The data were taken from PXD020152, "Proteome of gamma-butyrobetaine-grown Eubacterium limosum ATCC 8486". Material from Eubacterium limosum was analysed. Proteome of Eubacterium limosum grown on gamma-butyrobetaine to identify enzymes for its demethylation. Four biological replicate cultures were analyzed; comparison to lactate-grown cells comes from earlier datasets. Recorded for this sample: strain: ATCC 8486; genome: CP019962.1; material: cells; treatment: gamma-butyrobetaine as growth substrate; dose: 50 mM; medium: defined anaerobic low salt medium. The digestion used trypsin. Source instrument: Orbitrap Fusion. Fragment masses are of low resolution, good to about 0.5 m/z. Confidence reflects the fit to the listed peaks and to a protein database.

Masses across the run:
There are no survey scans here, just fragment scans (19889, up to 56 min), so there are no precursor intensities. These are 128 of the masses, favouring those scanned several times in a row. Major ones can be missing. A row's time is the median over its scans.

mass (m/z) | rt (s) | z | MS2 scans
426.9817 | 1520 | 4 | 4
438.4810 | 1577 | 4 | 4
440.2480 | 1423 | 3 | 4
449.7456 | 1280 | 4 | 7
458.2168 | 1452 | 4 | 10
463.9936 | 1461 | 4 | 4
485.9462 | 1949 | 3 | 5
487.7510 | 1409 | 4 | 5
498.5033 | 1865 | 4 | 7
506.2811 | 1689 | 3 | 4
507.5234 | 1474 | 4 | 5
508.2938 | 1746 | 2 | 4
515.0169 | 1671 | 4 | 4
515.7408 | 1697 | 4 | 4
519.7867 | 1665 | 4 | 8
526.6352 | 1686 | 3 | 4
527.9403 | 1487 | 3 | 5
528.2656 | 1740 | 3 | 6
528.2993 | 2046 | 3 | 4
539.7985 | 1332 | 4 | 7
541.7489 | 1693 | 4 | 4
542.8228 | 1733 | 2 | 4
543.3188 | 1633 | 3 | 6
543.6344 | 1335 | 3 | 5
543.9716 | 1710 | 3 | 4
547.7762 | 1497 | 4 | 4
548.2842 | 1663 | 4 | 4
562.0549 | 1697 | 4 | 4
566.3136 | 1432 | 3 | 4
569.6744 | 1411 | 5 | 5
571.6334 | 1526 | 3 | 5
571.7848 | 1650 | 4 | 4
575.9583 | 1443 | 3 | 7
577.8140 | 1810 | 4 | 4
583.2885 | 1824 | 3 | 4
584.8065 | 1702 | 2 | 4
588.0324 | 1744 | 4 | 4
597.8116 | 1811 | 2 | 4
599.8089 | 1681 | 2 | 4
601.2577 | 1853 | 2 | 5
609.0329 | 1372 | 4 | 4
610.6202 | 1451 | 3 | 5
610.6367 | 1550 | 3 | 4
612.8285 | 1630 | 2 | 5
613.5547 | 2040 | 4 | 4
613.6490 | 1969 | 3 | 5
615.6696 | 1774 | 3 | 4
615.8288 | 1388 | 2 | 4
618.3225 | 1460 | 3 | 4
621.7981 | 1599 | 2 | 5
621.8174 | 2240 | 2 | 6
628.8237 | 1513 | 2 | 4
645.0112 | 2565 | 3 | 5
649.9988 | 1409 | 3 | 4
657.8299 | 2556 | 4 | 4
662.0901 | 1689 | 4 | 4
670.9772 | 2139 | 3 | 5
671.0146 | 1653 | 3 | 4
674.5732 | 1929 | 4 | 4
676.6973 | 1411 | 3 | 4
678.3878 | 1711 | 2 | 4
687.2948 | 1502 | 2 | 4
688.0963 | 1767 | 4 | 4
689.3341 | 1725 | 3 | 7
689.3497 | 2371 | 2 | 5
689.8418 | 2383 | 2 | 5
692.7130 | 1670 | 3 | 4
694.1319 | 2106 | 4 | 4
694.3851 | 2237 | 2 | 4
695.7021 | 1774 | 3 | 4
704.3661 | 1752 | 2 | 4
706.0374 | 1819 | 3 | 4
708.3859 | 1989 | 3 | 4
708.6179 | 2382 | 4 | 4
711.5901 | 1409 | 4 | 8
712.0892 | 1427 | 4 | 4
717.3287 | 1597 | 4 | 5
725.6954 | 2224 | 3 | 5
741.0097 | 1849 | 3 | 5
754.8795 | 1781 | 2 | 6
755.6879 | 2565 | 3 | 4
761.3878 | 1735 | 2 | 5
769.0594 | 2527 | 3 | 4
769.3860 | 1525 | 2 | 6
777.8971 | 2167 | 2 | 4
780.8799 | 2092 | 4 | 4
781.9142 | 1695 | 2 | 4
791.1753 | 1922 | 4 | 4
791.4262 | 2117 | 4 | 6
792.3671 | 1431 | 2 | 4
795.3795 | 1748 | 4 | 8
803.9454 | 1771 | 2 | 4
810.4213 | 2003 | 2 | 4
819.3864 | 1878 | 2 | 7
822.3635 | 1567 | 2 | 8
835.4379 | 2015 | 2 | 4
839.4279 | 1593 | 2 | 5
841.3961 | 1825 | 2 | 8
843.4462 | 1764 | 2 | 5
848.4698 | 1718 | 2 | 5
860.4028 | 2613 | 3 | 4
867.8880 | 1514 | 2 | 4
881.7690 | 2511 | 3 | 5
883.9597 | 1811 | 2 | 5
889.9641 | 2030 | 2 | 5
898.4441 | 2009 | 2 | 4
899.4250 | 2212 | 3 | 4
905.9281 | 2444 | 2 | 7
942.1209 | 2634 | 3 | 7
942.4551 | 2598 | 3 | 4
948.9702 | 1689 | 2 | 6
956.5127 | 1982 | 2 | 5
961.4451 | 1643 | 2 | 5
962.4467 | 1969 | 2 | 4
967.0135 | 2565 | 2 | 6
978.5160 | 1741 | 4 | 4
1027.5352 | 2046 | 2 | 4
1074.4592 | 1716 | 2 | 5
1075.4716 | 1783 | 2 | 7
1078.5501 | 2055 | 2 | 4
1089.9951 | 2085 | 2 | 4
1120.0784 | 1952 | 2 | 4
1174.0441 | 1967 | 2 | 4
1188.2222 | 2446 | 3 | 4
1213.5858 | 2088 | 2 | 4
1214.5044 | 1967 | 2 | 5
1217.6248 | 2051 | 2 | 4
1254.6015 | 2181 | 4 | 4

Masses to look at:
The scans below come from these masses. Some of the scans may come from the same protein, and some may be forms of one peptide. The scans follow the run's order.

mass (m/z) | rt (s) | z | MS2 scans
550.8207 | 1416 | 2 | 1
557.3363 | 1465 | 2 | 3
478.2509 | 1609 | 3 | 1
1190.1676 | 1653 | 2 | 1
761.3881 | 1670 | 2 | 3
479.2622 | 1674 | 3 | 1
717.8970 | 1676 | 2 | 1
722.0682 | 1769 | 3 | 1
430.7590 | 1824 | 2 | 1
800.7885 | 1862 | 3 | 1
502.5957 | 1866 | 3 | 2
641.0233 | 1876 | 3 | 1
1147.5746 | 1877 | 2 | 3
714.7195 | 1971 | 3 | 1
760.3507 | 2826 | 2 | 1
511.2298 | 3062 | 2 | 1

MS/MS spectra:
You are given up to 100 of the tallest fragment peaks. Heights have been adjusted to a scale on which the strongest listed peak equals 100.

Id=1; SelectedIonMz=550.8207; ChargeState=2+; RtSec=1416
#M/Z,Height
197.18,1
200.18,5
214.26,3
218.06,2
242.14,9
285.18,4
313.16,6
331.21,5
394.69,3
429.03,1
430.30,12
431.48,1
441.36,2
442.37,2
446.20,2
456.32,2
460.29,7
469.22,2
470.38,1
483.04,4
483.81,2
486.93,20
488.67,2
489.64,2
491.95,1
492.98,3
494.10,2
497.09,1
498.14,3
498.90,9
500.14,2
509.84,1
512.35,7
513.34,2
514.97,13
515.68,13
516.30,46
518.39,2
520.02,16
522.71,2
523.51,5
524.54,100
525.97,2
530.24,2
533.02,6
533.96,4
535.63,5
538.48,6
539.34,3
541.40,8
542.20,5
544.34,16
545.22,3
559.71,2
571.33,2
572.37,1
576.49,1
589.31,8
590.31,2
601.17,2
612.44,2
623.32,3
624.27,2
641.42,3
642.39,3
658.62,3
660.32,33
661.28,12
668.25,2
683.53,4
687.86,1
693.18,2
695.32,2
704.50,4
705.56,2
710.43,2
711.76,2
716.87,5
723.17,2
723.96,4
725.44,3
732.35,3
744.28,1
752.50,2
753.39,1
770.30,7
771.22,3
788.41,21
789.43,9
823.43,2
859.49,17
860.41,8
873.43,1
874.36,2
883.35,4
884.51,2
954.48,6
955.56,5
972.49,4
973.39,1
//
What each peak is: {"y3 +LAK": 331.21, "y4 +E": 460.29, "y5 +E": 589.31, "y6 +A": 660.32, "y7 +K": 788.41, "y8 +A": 859.49, "y8^2": 430.30, "y9 +I": 972.49, "y9^2": 486.93, "b3 +GAI": 242.14, "b5 +AK": 441.36, "b6 +A": 512.35, "b7 +E": 641.42, "b8 +E": 770.30, "b10 +LA": 954.48, "y2-18": 200.18, "y6-18": 642.39, "b7-18": 623.32, "a4": 285.18, "b6 iso1": 513.34, "y5 iso1": 590.31, "y6 iso1": 661.28, "b8 iso1": 771.22, "y7 iso1": 789.43, "y8 iso1": 860.41, "y9 iso1": 973.39}
Best candidate: GAIAKAEELAK 0.99
Protein: Cysteine synthase (B2M23_08270, A0AAC9QTX2)

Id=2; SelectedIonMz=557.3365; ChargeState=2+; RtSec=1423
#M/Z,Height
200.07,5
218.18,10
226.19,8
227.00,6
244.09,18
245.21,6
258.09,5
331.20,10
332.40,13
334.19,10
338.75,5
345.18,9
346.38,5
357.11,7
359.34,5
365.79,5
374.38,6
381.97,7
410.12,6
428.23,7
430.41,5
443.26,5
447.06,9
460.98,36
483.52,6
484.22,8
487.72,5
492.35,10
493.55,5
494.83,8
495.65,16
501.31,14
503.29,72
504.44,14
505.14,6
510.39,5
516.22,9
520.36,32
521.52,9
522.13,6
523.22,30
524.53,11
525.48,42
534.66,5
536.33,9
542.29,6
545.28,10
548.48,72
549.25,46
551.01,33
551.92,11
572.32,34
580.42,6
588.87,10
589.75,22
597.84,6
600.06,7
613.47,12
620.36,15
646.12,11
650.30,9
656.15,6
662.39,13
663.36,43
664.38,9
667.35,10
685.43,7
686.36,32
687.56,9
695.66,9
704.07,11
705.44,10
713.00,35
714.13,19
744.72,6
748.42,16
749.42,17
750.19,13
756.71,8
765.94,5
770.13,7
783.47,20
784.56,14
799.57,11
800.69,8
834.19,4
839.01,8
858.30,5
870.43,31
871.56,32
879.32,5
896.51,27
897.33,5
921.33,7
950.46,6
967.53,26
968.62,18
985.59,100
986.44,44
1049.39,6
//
What each peak is: {"y2 +AK": 218.18, "y3 +L": 331.20, "y4 +V": 430.41, "y5 +A": 501.31, "y6 +A": 572.32, "y7 +N": 686.36, "y8 +L": 799.57, "y9 +A": 870.43, "y10 +N[+0.9840]": 985.59, "b2 +KN[+0.9840]": 244.09, "b4 +AL": 428.23, "b5 +N": 542.29, "b8 +AAV": 783.47, "b9 +L": 896.51, "b10 +A": 967.53, "y2-18": 200.07, "b4-18": 410.12, "b7-17": 667.35, "b10-17": 950.46, "parent-18^2": 548.48, "y7 iso1": 687.56, "b9 iso1": 897.33, "b10 iso1": 968.62, "y10 iso1": 986.44}
Best candidate: KN[+0.9840]ALNAAVLAK 0.99
Protein: Cysteine synthase (B2M23_08270, A0AAC9QTX2)

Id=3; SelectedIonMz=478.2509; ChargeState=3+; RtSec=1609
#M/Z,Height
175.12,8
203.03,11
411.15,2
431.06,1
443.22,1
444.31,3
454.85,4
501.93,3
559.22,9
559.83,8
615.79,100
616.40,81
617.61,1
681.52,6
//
What each peak is: {"y8^2": 444.31, "y9^2 +D": 501.93, "y10^2 +D": 559.22, "y11^2 +I": 615.79, "y11^3": 411.15, "y12^2 +M": 681.52, "y12^3": 454.85, "b2 +AM": 203.03, "b4 +ID": 431.06, "a2": 175.12}
Best candidate: AMIDDAEEKGLLK 0.99
Protein: Cysteine synthase (B2M23_08270, A0AAC9QTX2)

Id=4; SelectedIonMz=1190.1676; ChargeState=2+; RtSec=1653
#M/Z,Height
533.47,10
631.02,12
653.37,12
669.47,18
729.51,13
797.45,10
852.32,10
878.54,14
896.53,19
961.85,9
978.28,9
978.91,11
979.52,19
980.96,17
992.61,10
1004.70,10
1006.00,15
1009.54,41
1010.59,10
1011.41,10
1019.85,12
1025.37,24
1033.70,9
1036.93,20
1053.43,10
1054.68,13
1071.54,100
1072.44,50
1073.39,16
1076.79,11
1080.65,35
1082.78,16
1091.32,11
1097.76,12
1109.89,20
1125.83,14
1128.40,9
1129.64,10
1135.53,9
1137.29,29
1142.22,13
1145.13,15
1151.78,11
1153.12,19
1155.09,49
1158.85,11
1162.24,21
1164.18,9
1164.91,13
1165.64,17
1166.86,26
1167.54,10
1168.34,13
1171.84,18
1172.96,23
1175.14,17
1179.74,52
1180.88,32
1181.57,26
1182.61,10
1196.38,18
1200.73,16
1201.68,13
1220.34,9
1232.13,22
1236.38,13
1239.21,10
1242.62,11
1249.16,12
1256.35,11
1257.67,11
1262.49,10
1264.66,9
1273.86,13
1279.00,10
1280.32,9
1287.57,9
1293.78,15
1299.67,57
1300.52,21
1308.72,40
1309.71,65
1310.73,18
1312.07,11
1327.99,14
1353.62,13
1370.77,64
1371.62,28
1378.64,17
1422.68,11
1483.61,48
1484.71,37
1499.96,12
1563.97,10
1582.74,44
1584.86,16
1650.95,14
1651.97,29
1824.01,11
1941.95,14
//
What each peak is: {"y7": 729.51, "y11": 1071.54, "y12 +E": 1200.73, "y13 +V": 1299.67, "y14 +A": 1370.77, "y15 +I": 1483.61, "y16 +V": 1582.74, "y18 +LK": 1824.01, "y21^2 +NPE": 1082.78, "b6": 669.47, "b7 +K": 797.45, "b8 +V": 896.53, "b9 +I": 1009.54, "b10 +A": 1080.65, "b11 +V": 1179.74, "b12 +E": 1308.72, "b15 +PTG": 1563.97, "b16 +S": 1650.95, "y14-17": 1353.62, "b8-18": 878.54, "b9-17": 992.61, "b9 iso1": 1010.59, "y11 iso1": 1072.44, "b11 iso1": 1180.88, "y12 iso1": 1201.68, "y13 iso1": 1300.52, "y14 iso1": 1371.62, "y15 iso1": 1484.71}
Best candidate: SKNPELKVIAVEPTGSPVLSEGK 0.50; else SKNPEIKVIAVEPTGSPVLSEGK 0.50
Protein: Cysteine synthase (B2M23_08270, A0AAC9QTX2)

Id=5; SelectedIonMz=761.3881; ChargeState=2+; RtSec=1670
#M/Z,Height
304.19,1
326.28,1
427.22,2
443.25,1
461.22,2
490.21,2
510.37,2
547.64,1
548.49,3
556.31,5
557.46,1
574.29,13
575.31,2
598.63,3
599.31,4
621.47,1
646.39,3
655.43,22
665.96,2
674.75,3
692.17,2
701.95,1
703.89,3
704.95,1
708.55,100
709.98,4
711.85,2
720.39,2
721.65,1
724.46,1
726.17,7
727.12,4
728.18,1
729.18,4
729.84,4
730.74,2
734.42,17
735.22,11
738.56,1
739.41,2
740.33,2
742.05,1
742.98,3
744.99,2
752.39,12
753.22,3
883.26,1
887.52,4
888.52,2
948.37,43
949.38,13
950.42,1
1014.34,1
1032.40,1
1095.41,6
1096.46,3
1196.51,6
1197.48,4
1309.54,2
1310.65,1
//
What each peak is: {"y4": 490.21, "y8": 948.37, "y9 +M[+15.9949]": 1095.41, "y9^2": 548.49, "y10 +T": 1196.51, "y10^2": 598.63, "y11^2 +L": 655.43, "b4": 427.22, "b5 +M[+15.9949]": 574.29, "y11-18^2": 646.39, "b5-18": 556.31, "parent-18^2": 752.39, "b5-18 iso1": 557.46, "b5 iso1": 575.31, "y8 iso1": 949.38, "y9 iso1": 1096.46, "y10 iso1": 1197.48}
Best candidate: VILTM[+15.9949]PETMSVER 0.99
Protein: Cysteine synthase (B2M23_08270, A0AAC9QTX2)

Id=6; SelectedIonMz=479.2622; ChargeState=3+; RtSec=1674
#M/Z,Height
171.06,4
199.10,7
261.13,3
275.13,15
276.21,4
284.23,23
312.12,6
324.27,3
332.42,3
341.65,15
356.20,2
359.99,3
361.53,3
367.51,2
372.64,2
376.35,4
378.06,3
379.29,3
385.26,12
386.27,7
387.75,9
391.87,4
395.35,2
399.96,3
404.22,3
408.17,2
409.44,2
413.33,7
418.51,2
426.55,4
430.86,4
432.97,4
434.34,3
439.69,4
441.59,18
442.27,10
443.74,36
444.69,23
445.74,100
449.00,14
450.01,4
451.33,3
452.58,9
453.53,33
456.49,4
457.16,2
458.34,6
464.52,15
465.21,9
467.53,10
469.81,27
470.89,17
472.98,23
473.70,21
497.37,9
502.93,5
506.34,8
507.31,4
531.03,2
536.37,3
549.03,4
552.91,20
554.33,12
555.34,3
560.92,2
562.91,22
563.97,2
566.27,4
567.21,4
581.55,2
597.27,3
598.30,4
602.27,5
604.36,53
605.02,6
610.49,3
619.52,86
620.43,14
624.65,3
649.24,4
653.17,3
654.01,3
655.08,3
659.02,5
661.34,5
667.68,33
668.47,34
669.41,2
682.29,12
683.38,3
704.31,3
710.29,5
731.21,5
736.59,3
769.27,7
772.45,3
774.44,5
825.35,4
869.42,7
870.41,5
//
What each peak is: {"y2 +KK": 275.13, "y3 +E": 404.22, "y4 +Y": 567.21, "y5 +N[+0.9840]": 682.29, "y5^2": 341.65, "y6 +S": 769.27, "y6^2": 385.26, "y7^2 +L": 441.59, "y8^2 +E": 506.34, "y9^2 +L": 562.91, "y10^2 +L": 619.52, "y11^2 +P": 667.68, "y11^3": 445.74, "b2 +TP": 199.10, "b3 +L": 312.12, "b5 +LE": 554.33, "b8 +LSN[+0.9840]": 869.42, "y8-18^2": 497.37, "a3 or y4^2": 284.23, "b5 iso1": 555.34, "y5 iso1": 683.38, "b8 iso1": 870.41}
Best candidate: TPLLELSN[+0.9840]YEKK 0.99
Protein: Cysteine synthase (B2M23_08270, A0AAC9QTX2)

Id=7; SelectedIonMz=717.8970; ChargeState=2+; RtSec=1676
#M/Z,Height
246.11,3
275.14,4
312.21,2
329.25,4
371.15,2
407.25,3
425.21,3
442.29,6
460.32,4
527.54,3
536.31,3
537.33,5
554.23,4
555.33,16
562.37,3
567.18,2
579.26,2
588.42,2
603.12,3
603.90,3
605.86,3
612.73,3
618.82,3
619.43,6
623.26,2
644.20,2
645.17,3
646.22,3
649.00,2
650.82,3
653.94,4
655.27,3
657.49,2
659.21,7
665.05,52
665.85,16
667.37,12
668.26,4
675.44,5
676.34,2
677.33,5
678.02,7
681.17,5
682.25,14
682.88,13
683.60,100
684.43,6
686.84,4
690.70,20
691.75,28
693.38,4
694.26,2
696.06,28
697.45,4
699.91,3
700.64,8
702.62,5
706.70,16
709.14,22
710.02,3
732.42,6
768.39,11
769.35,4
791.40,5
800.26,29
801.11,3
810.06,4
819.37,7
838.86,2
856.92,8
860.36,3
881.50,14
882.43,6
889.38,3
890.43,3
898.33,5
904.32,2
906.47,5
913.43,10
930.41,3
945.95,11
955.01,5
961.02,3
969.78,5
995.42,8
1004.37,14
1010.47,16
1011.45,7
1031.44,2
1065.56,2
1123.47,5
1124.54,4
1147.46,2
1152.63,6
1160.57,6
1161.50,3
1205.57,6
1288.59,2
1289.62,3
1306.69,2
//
Against scan 6, the neutral mass is about 0.99 Da lighter. Recurring here: that scan's b3, b5, y2 and y4.
What each peak is: {"y2 +KK": 275.14, "y4 +YE": 567.18, "y6 +SN": 768.39, "y7 +L": 881.50, "y8 +E": 1010.47, "b3 +TPL": 312.21, "b4 +L": 425.21, "b5 +E": 554.23, "b6 +L": 667.37, "b9 +SNY": 1031.44, "b10 +E": 1160.57, "b11 +K": 1288.59, "b4-18": 407.25, "b5-18": 536.31, "parent-18^2": 709.14, "b6 iso1": 668.26, "y6 iso1": 769.35, "y7 iso1": 882.43, "y8 iso1": 1011.45, "b10 iso1": 1161.50}
Best candidate: TPLLELSNYEKK 0.90
Protein: Cysteine synthase (B2M23_08270, A0AAC9QTX2)

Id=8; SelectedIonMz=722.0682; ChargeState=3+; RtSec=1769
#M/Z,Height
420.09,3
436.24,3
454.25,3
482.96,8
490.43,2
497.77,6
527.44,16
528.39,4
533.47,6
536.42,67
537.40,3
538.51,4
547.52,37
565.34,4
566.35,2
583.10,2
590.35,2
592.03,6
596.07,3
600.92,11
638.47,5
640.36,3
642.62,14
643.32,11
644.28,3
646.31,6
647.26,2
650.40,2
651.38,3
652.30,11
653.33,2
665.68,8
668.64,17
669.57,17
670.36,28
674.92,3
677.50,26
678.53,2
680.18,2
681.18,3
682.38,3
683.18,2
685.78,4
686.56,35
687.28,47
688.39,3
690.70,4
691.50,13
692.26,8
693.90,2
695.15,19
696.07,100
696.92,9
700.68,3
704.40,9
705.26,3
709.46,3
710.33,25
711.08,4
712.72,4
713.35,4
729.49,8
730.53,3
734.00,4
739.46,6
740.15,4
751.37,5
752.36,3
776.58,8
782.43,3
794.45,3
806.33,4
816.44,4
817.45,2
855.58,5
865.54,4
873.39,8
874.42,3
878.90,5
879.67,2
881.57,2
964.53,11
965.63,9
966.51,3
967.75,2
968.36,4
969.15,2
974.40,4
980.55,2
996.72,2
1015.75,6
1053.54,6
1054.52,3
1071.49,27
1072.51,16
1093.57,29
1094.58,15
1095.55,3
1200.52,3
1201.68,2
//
What each peak is: {"y4": 420.09, "y7 +PVL": 729.49, "y9 +GS": 873.39, "y10 +T": 974.40, "y11 +P": 1071.49, "y11^2": 536.42, "y12 +E": 1200.52, "y12^2": 600.92, "b4": 454.25, "b7 +KVI": 794.45, "b8 +A": 865.54, "b9 +V": 964.53, "b10 +E": 1093.57, "b10^2": 547.52, "y11-18^2": 527.44, "y7 iso1": 730.53, "y9 iso1": 874.42, "y11 iso1": 1072.51, "b10 iso1": 1094.58, "y12 iso1": 1201.68}
Best candidate: NPELKVIAVEPTGSPVLSEGK 0.50; else NPEIKVIAVEPTGSPVLSEGK 0.50
Protein: Cysteine synthase (B2M23_08270, A0AAC9QTX2)

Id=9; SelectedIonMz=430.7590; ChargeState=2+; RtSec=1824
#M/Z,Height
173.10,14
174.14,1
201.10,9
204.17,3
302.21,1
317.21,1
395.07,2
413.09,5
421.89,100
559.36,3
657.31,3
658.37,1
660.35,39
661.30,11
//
What each peak is: {"y2 +GK": 204.17, "y3 +I": 317.21, "y5 +EL": 559.36, "y6 +T": 660.35, "b2 +SL": 201.10, "b3 +T": 302.21, "b6 +ELI": 657.31, "b4-18": 413.09, "a2": 173.10, "parent-18^2": 421.89, "b6 iso1": 658.37, "y6 iso1": 661.30}
Best candidate: SLTELIGK 0.99
Protein: Cysteine synthase (B2M23_08270, A0AAC9QTX2)

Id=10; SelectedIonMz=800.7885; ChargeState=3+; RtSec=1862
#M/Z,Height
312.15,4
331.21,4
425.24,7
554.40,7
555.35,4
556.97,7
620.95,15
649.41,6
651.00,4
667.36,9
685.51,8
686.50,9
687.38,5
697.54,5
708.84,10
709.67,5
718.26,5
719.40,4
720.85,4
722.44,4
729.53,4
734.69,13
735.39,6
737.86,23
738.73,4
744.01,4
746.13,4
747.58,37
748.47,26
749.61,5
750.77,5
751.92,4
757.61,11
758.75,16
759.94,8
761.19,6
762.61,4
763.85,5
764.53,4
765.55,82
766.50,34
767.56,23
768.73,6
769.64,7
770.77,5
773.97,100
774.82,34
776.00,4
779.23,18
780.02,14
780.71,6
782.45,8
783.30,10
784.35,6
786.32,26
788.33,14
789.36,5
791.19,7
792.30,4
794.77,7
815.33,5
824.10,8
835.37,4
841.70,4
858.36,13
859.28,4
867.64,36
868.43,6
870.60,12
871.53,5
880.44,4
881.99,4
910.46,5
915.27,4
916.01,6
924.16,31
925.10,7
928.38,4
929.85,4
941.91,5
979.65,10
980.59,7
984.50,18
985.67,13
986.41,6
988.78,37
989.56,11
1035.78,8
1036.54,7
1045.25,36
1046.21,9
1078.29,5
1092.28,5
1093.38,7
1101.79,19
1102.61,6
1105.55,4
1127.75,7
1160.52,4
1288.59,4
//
Relative to scan 7, the neutral mass is about 965.56 Da heavier. The peaks in common include that scan's b3, b4, b6, b10 and b11.
What each peak is: {"y3 +LAK": 331.21, "y7": 686.50, "y9 +AL": 870.60, "y10 +N": 984.50, "y11^2 +K": 556.97, "y12^2 +K": 620.95, "y13^2 +E": 685.51, "y15^2 +NY": 824.10, "y16^2 +S": 867.64, "y17^2 +L": 924.16, "y18^2 +E": 988.78, "y19^2 +L": 1045.25, "y20^2 +L": 1101.79, "b3 +TPL": 312.15, "b4 +L": 425.24, "b6 +EL": 667.36, "b10": 1160.52, "b11 +K": 1288.59, "b12^2 +K": 708.84, "y18-18^2": 979.65, "b6-18": 649.41, "b15^2 or y16-18^2": 858.36, "y7 iso1": 687.38, "y9 iso1": 871.53, "y10 iso1": 985.67}
Best candidate: TPLLELSNYEKKNALNAAVLAK 0.99
Protein: Cysteine synthase (B2M23_08270, A0AAC9QTX2)

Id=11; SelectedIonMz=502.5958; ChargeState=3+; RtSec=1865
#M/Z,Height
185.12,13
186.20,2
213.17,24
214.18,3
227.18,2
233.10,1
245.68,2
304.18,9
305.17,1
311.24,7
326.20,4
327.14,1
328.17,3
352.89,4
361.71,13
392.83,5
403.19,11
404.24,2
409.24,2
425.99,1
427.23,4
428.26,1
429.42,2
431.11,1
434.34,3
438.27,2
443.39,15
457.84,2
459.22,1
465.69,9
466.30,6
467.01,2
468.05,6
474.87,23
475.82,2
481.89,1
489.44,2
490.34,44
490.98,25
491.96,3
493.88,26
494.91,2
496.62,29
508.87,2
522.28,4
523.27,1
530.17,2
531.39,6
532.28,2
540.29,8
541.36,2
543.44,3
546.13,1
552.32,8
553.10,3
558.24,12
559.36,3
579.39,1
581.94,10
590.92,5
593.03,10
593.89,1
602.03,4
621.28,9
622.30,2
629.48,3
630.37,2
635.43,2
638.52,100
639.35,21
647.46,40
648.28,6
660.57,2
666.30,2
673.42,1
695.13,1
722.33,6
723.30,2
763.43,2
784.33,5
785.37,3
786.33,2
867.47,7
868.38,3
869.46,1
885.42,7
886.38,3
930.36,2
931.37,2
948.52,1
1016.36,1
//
Against scan 5, this peptide measures about 16.00 Da lighter. Shared peaks include that scan's b4 and y4. Moved by the same mass, divided by the ion's charge: scan 5's b5 to 558.24, y10^2 to 590.92, y11^2 to 647.46.
What each peak is: {"y2 +ER": 304.18, "y3 +V": 403.19, "y4 +S": 490.34, "y4^2": 245.68, "y5 +M": 621.28, "y5^2": 311.24, "y6 +T": 722.33, "y6^2": 361.71, "y8^2 +PE": 474.87, "y10^2 +TM": 590.92, "y11^2 +L": 647.46, "b2 +VI": 213.17, "b3 +L": 326.20, "b4 +T": 427.23, "b5 +M": 558.24, "b6^2 +P": 328.17, "b7 +E": 784.33, "b7^2": 392.83, "b8 +T": 885.42, "b8^2": 443.39, "b10^2 +MS": 552.32, "y8-18^2": 465.69, "y10-18^2": 581.94, "y11-18^2": 638.52, "b4-18": 409.24, "b8-18": 867.47, "b11-18^2": 593.03, "a2": 185.12, "y9^2 or b5-18": 540.29, "parent-18^3": 496.62, "y3 iso1": 404.24, "b4 iso1": 428.26, "b5 iso1": 559.36, "y5 iso1": 622.30, "y6 iso1": 723.30, "b7 iso1": 785.37, "b8-18 iso1": 868.38, "b8 iso1": 886.38}
Best candidate: VILTMPETMSVER 0.99
Protein: Cysteine synthase (B2M23_08270, A0AAC9QTX2)

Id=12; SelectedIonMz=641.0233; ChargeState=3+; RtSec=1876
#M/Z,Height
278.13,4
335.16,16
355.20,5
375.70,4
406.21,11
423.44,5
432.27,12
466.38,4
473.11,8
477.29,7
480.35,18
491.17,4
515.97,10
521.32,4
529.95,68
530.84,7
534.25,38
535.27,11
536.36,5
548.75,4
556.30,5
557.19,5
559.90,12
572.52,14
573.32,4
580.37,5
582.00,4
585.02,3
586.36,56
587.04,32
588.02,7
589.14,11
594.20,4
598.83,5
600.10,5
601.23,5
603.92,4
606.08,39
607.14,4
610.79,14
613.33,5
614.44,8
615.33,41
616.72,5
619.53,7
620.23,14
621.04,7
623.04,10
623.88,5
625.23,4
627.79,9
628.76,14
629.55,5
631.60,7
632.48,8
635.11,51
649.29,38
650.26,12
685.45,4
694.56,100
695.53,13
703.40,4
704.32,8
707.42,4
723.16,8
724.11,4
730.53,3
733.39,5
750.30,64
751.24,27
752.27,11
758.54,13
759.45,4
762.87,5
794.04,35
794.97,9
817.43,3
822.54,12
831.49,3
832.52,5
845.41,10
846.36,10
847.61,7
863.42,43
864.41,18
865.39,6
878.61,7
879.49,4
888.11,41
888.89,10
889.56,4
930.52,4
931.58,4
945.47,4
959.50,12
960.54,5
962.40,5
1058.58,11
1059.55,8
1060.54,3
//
What each peak is: {"y2 +MK": 278.13, "y3 +G": 335.16, "y4 +A": 406.21, "y5 +A": 477.29, "y6 +G": 534.25, "y7 +D": 649.29, "y8 +T": 750.30, "y9 +L": 863.42, "y9^2": 432.27, "y10 +V": 962.40, "b3 +LLK": 355.20, "b9": 959.50, "b9^2": 480.35, "b10 +V": 1058.58, "b10^2": 529.95, "b11^2 +L": 586.36, "b13^2 +TD": 694.56, "b14^2 +G": 723.16, "b15^2 +A": 758.54, "b16^2 +A": 794.04, "b17^2 +G": 822.54, "b18^2 +M": 888.11, "y9-18": 845.41, "y9-17 or b8": 846.36, "parent-18^3": 635.11, "y6 iso1": 535.27, "y7 iso1": 650.26, "y8 iso1": 751.24, "y9 iso1": 864.41, "b9 iso1": 960.54, "b10 iso1": 1059.55}
Best candidate: LLKAYGAELVLTDGAAGMK 0.99
Protein: Cysteine synthase (B2M23_08270, A0AAC9QTX2)

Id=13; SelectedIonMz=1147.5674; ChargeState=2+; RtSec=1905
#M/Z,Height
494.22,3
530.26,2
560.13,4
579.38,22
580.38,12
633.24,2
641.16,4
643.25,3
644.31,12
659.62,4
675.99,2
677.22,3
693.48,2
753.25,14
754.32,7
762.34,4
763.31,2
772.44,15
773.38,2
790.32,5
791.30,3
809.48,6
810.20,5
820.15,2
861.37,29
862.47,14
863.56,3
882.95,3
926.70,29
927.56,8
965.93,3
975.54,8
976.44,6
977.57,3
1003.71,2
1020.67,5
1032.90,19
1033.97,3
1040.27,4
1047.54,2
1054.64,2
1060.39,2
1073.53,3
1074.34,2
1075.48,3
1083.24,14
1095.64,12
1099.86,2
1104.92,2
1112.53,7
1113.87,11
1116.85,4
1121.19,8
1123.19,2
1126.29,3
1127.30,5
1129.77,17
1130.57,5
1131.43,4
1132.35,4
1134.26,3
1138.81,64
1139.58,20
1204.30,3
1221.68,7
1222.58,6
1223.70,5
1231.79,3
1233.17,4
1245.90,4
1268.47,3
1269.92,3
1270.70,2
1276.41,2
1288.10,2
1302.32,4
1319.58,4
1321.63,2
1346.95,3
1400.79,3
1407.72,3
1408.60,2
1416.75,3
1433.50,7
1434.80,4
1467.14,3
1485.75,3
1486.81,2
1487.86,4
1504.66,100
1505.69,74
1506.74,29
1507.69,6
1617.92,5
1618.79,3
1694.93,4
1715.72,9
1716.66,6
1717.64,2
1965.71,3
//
What each peak is: {"y5": 579.38, "y6 +N": 693.48, "y8 +PA": 861.37, "y9 +N": 975.54, "y11 +FV": 1221.68, "y13 +GQ[+0.9840]": 1407.72, "y14 +P": 1504.66, "y14^2": 753.25, "y15 +I": 1617.92, "y17^2 +SF": 926.70, "y19^2 +PD": 1032.90, "y20^2 +T": 1083.24, "b5": 530.26, "b6 +F": 677.22, "b7 +I": 790.32, "b10 +PGQ[+0.9840]": 1073.53, "b12 +FV": 1319.58, "b13 +N": 1433.50, "b16 +PAN": 1715.72, "b7-18": 772.44, "a7": 762.34, "parent-18^2": 1138.81, "b7-18 iso1": 773.38, "y8 iso1": 862.47, "y11 iso1": 1222.58, "y13 iso1": 1408.60, "y14 iso1": 1505.69, "y15 iso1": 1618.79, "b16 iso1": 1716.66}
Best candidate: ETPDSFIPGQ[+0.9840]FVNPANPAVHR 0.95
Protein: Cysteine synthase (B2M23_08270, A0AAC9QTX2)

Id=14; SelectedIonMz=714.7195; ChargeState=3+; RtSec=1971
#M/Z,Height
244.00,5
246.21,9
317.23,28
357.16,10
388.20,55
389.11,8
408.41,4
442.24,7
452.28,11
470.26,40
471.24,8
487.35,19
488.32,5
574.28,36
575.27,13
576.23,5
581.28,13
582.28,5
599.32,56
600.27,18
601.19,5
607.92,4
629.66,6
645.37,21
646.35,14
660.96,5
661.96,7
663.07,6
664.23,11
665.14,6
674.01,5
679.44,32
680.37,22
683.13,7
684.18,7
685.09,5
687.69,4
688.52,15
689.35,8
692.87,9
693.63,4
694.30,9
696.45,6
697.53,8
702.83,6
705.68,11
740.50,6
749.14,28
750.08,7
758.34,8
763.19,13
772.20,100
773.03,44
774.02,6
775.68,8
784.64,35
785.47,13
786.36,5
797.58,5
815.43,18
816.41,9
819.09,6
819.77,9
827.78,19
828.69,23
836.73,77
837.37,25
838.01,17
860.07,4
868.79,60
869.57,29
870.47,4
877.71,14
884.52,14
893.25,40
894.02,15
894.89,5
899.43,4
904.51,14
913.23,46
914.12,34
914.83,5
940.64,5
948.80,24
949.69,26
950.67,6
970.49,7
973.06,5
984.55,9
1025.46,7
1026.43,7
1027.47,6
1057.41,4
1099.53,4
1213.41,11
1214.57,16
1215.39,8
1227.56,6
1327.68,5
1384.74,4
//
What each peak is: {"y2 +AR": 246.21, "y3 +A": 317.23, "y4 +A": 388.20, "y5 +V": 487.35, "y6 +S": 574.28, "y7 +A": 645.37, "y8 +L": 758.34, "y9 +G": 815.43, "y17^2": 772.20, "y18^2 +E": 836.73, "y19^2 +I": 893.25, "b4": 357.16, "b5 +I": 470.26, "b6 +E": 599.32, "b7 +P": 696.45, "b13": 1214.57, "b13^2": 607.92, "b14 +I": 1327.68, "b15 +G": 1384.74, "b15^2": 692.87, "b17^2 +LA": 784.64, "b20^2 +SVA": 913.23, "b22^2 +AA": 984.55, "b5-18": 452.28, "b6-18": 581.28, "b19-18^2": 868.79, "b20-18^2": 904.51, "a5": 442.24, "b9 or y19-18^2": 884.52, "y4 iso1": 389.11, "b5 iso1": 471.24, "y5 iso1": 488.32, "y6 iso1": 575.27, "b6-18 iso1": 582.28, "b6 iso1": 600.27, "y9 iso1": 816.41, "b13 iso1": 1215.39}
Best candidate: GSVIIEPTSGN[+0.9840]TGIGLASVAAAR 0.95
Protein: Cysteine synthase (B2M23_08270, A0AAC9QTX2)

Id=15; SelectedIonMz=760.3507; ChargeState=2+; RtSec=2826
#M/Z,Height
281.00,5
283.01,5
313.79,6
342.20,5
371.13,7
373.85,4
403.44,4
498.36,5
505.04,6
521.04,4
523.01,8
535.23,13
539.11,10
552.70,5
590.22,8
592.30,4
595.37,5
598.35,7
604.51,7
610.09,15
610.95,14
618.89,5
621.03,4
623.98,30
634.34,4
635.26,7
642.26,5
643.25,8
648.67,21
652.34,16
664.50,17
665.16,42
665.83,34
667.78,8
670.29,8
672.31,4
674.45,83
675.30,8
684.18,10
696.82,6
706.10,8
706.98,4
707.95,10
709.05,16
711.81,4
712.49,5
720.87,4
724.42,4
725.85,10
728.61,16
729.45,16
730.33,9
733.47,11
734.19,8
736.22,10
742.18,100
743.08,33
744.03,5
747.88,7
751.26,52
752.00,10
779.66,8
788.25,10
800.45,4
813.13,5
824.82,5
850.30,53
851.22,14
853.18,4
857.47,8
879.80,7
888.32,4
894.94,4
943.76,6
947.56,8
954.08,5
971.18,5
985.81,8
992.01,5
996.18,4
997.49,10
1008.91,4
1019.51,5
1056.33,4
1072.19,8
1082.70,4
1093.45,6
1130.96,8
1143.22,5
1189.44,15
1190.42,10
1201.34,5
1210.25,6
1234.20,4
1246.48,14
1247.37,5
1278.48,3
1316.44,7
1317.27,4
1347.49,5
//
What each peak is: {"y5": 535.23, "y7 +WE": 850.30, "y10 +PEI": 1189.44, "y11 +G": 1246.48, "y11^2": 623.98, "y12 +T": 1347.49, "y12^2": 674.45, "b7": 670.29, "b12": 1316.44, "b6-18": 539.11, "b7-18": 652.34, "a7": 642.26, "parent-18^2": 751.26, "y7 iso1": 851.22, "y10 iso1": 1190.42, "y11 iso1": 1247.37, "b12 iso1": 1317.27}
Best candidate: ATTGPEIWEDTDGK 0.99
Protein: Cysteine synthase (B2M23_08270, A0AAC9QTX2)

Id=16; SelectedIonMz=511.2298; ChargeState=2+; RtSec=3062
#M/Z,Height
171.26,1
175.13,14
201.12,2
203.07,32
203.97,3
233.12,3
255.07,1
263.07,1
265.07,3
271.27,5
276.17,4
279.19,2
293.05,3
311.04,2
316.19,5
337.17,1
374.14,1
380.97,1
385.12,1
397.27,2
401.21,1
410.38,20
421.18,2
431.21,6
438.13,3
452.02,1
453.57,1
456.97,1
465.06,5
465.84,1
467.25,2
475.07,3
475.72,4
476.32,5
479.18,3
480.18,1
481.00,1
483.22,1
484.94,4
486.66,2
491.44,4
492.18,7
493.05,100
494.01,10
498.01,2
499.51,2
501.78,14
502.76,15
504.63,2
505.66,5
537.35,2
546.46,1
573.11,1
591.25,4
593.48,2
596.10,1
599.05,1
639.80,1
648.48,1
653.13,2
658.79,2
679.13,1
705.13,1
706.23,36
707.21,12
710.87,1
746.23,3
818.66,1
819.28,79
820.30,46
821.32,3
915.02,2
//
Compared with scan 3, the neutral mass is about 411.29 Da lighter. Recurring here: that scan's b2 and b4. Shifted by that mass, divided by the ion's charge: that scan's y11^2 to 410.38 (y7^2 here), y12^2 to 475.72 (y8^2 here).
What each peak is: {"y2 +EK": 276.17, "y4 +AE": 476.32, "y5 +D": 591.25, "y6 +D": 706.23, "y7 +I": 819.28, "y7^2": 410.38, "y8^2 +M": 475.72, "b2 +AM": 203.07, "b3 +I": 316.19, "b4 +D": 431.21, "b7 +DAE": 746.23, "a2": 175.13, "y6 iso1": 707.21, "y7 iso1": 820.30}
Best candidate: AMIDDAEEK 0.99
Protein: Cysteine synthase (B2M23_08270, A0AAC9QTX2)

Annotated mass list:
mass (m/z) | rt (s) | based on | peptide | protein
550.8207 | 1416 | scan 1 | GAIAKAEELAK | Cysteine synthase (A0AAC9QTX2)
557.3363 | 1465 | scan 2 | KN[+0.9840]ALNAAVLAK | Cysteine synthase (A0AAC9QTX2)
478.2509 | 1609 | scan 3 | AMIDDAEEKGLLK | Cysteine synthase (A0AAC9QTX2)
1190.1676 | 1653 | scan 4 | SKNPELKVIAVEPTGSPVLSEGK (I or L uncertain) | Cysteine synthase (A0AAC9QTX2)
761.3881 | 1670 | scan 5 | VILTM[+15.9949]PETMSVER | Cysteine synthase (A0AAC9QTX2)
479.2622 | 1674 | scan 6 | TPLLELSN[+0.9840]YEKK | Cysteine synthase (A0AAC9QTX2)
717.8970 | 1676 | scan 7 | TPLLELSNYEKK | Cysteine synthase (A0AAC9QTX2)
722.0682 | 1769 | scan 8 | NPELKVIAVEPTGSPVLSEGK (I or L uncertain) | Cysteine synthase (A0AAC9QTX2)
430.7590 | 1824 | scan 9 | SLTELIGK | Cysteine synthase (A0AAC9QTX2)
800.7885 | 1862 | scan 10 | TPLLELSNYEKKNALNAAVLAK | Cysteine synthase (A0AAC9QTX2)
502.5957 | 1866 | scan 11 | VILTMPETMSVER | Cysteine synthase (A0AAC9QTX2)
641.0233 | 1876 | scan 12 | LLKAYGAELVLTDGAAGMK | Cysteine synthase (A0AAC9QTX2)
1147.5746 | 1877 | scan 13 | ETPDSFIPGQ[+0.9840]FVNPANPAVHR | Cysteine synthase (A0AAC9QTX2)
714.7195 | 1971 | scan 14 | GSVIIEPTSGN[+0.9840]TGIGLASVAAAR | Cysteine synthase (A0AAC9QTX2)
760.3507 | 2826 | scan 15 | ATTGPEIWEDTDGK | Cysteine synthase (A0AAC9QTX2)
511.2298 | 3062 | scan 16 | AMIDDAEEK | Cysteine synthase (A0AAC9QTX2)

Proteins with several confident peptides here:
- Scans 1, 2, 3, 4, 5, 6, 7, 8, 9, 10, 11, 12, 13, 14, 15 and 16: 14 peptides of Cysteine synthase (B2M23_08270, A0AAC9QTX2). These scans cover residues 7-36, 53-65, 67-89, 93-105, 108-172 and 195-217 of its 310 residues.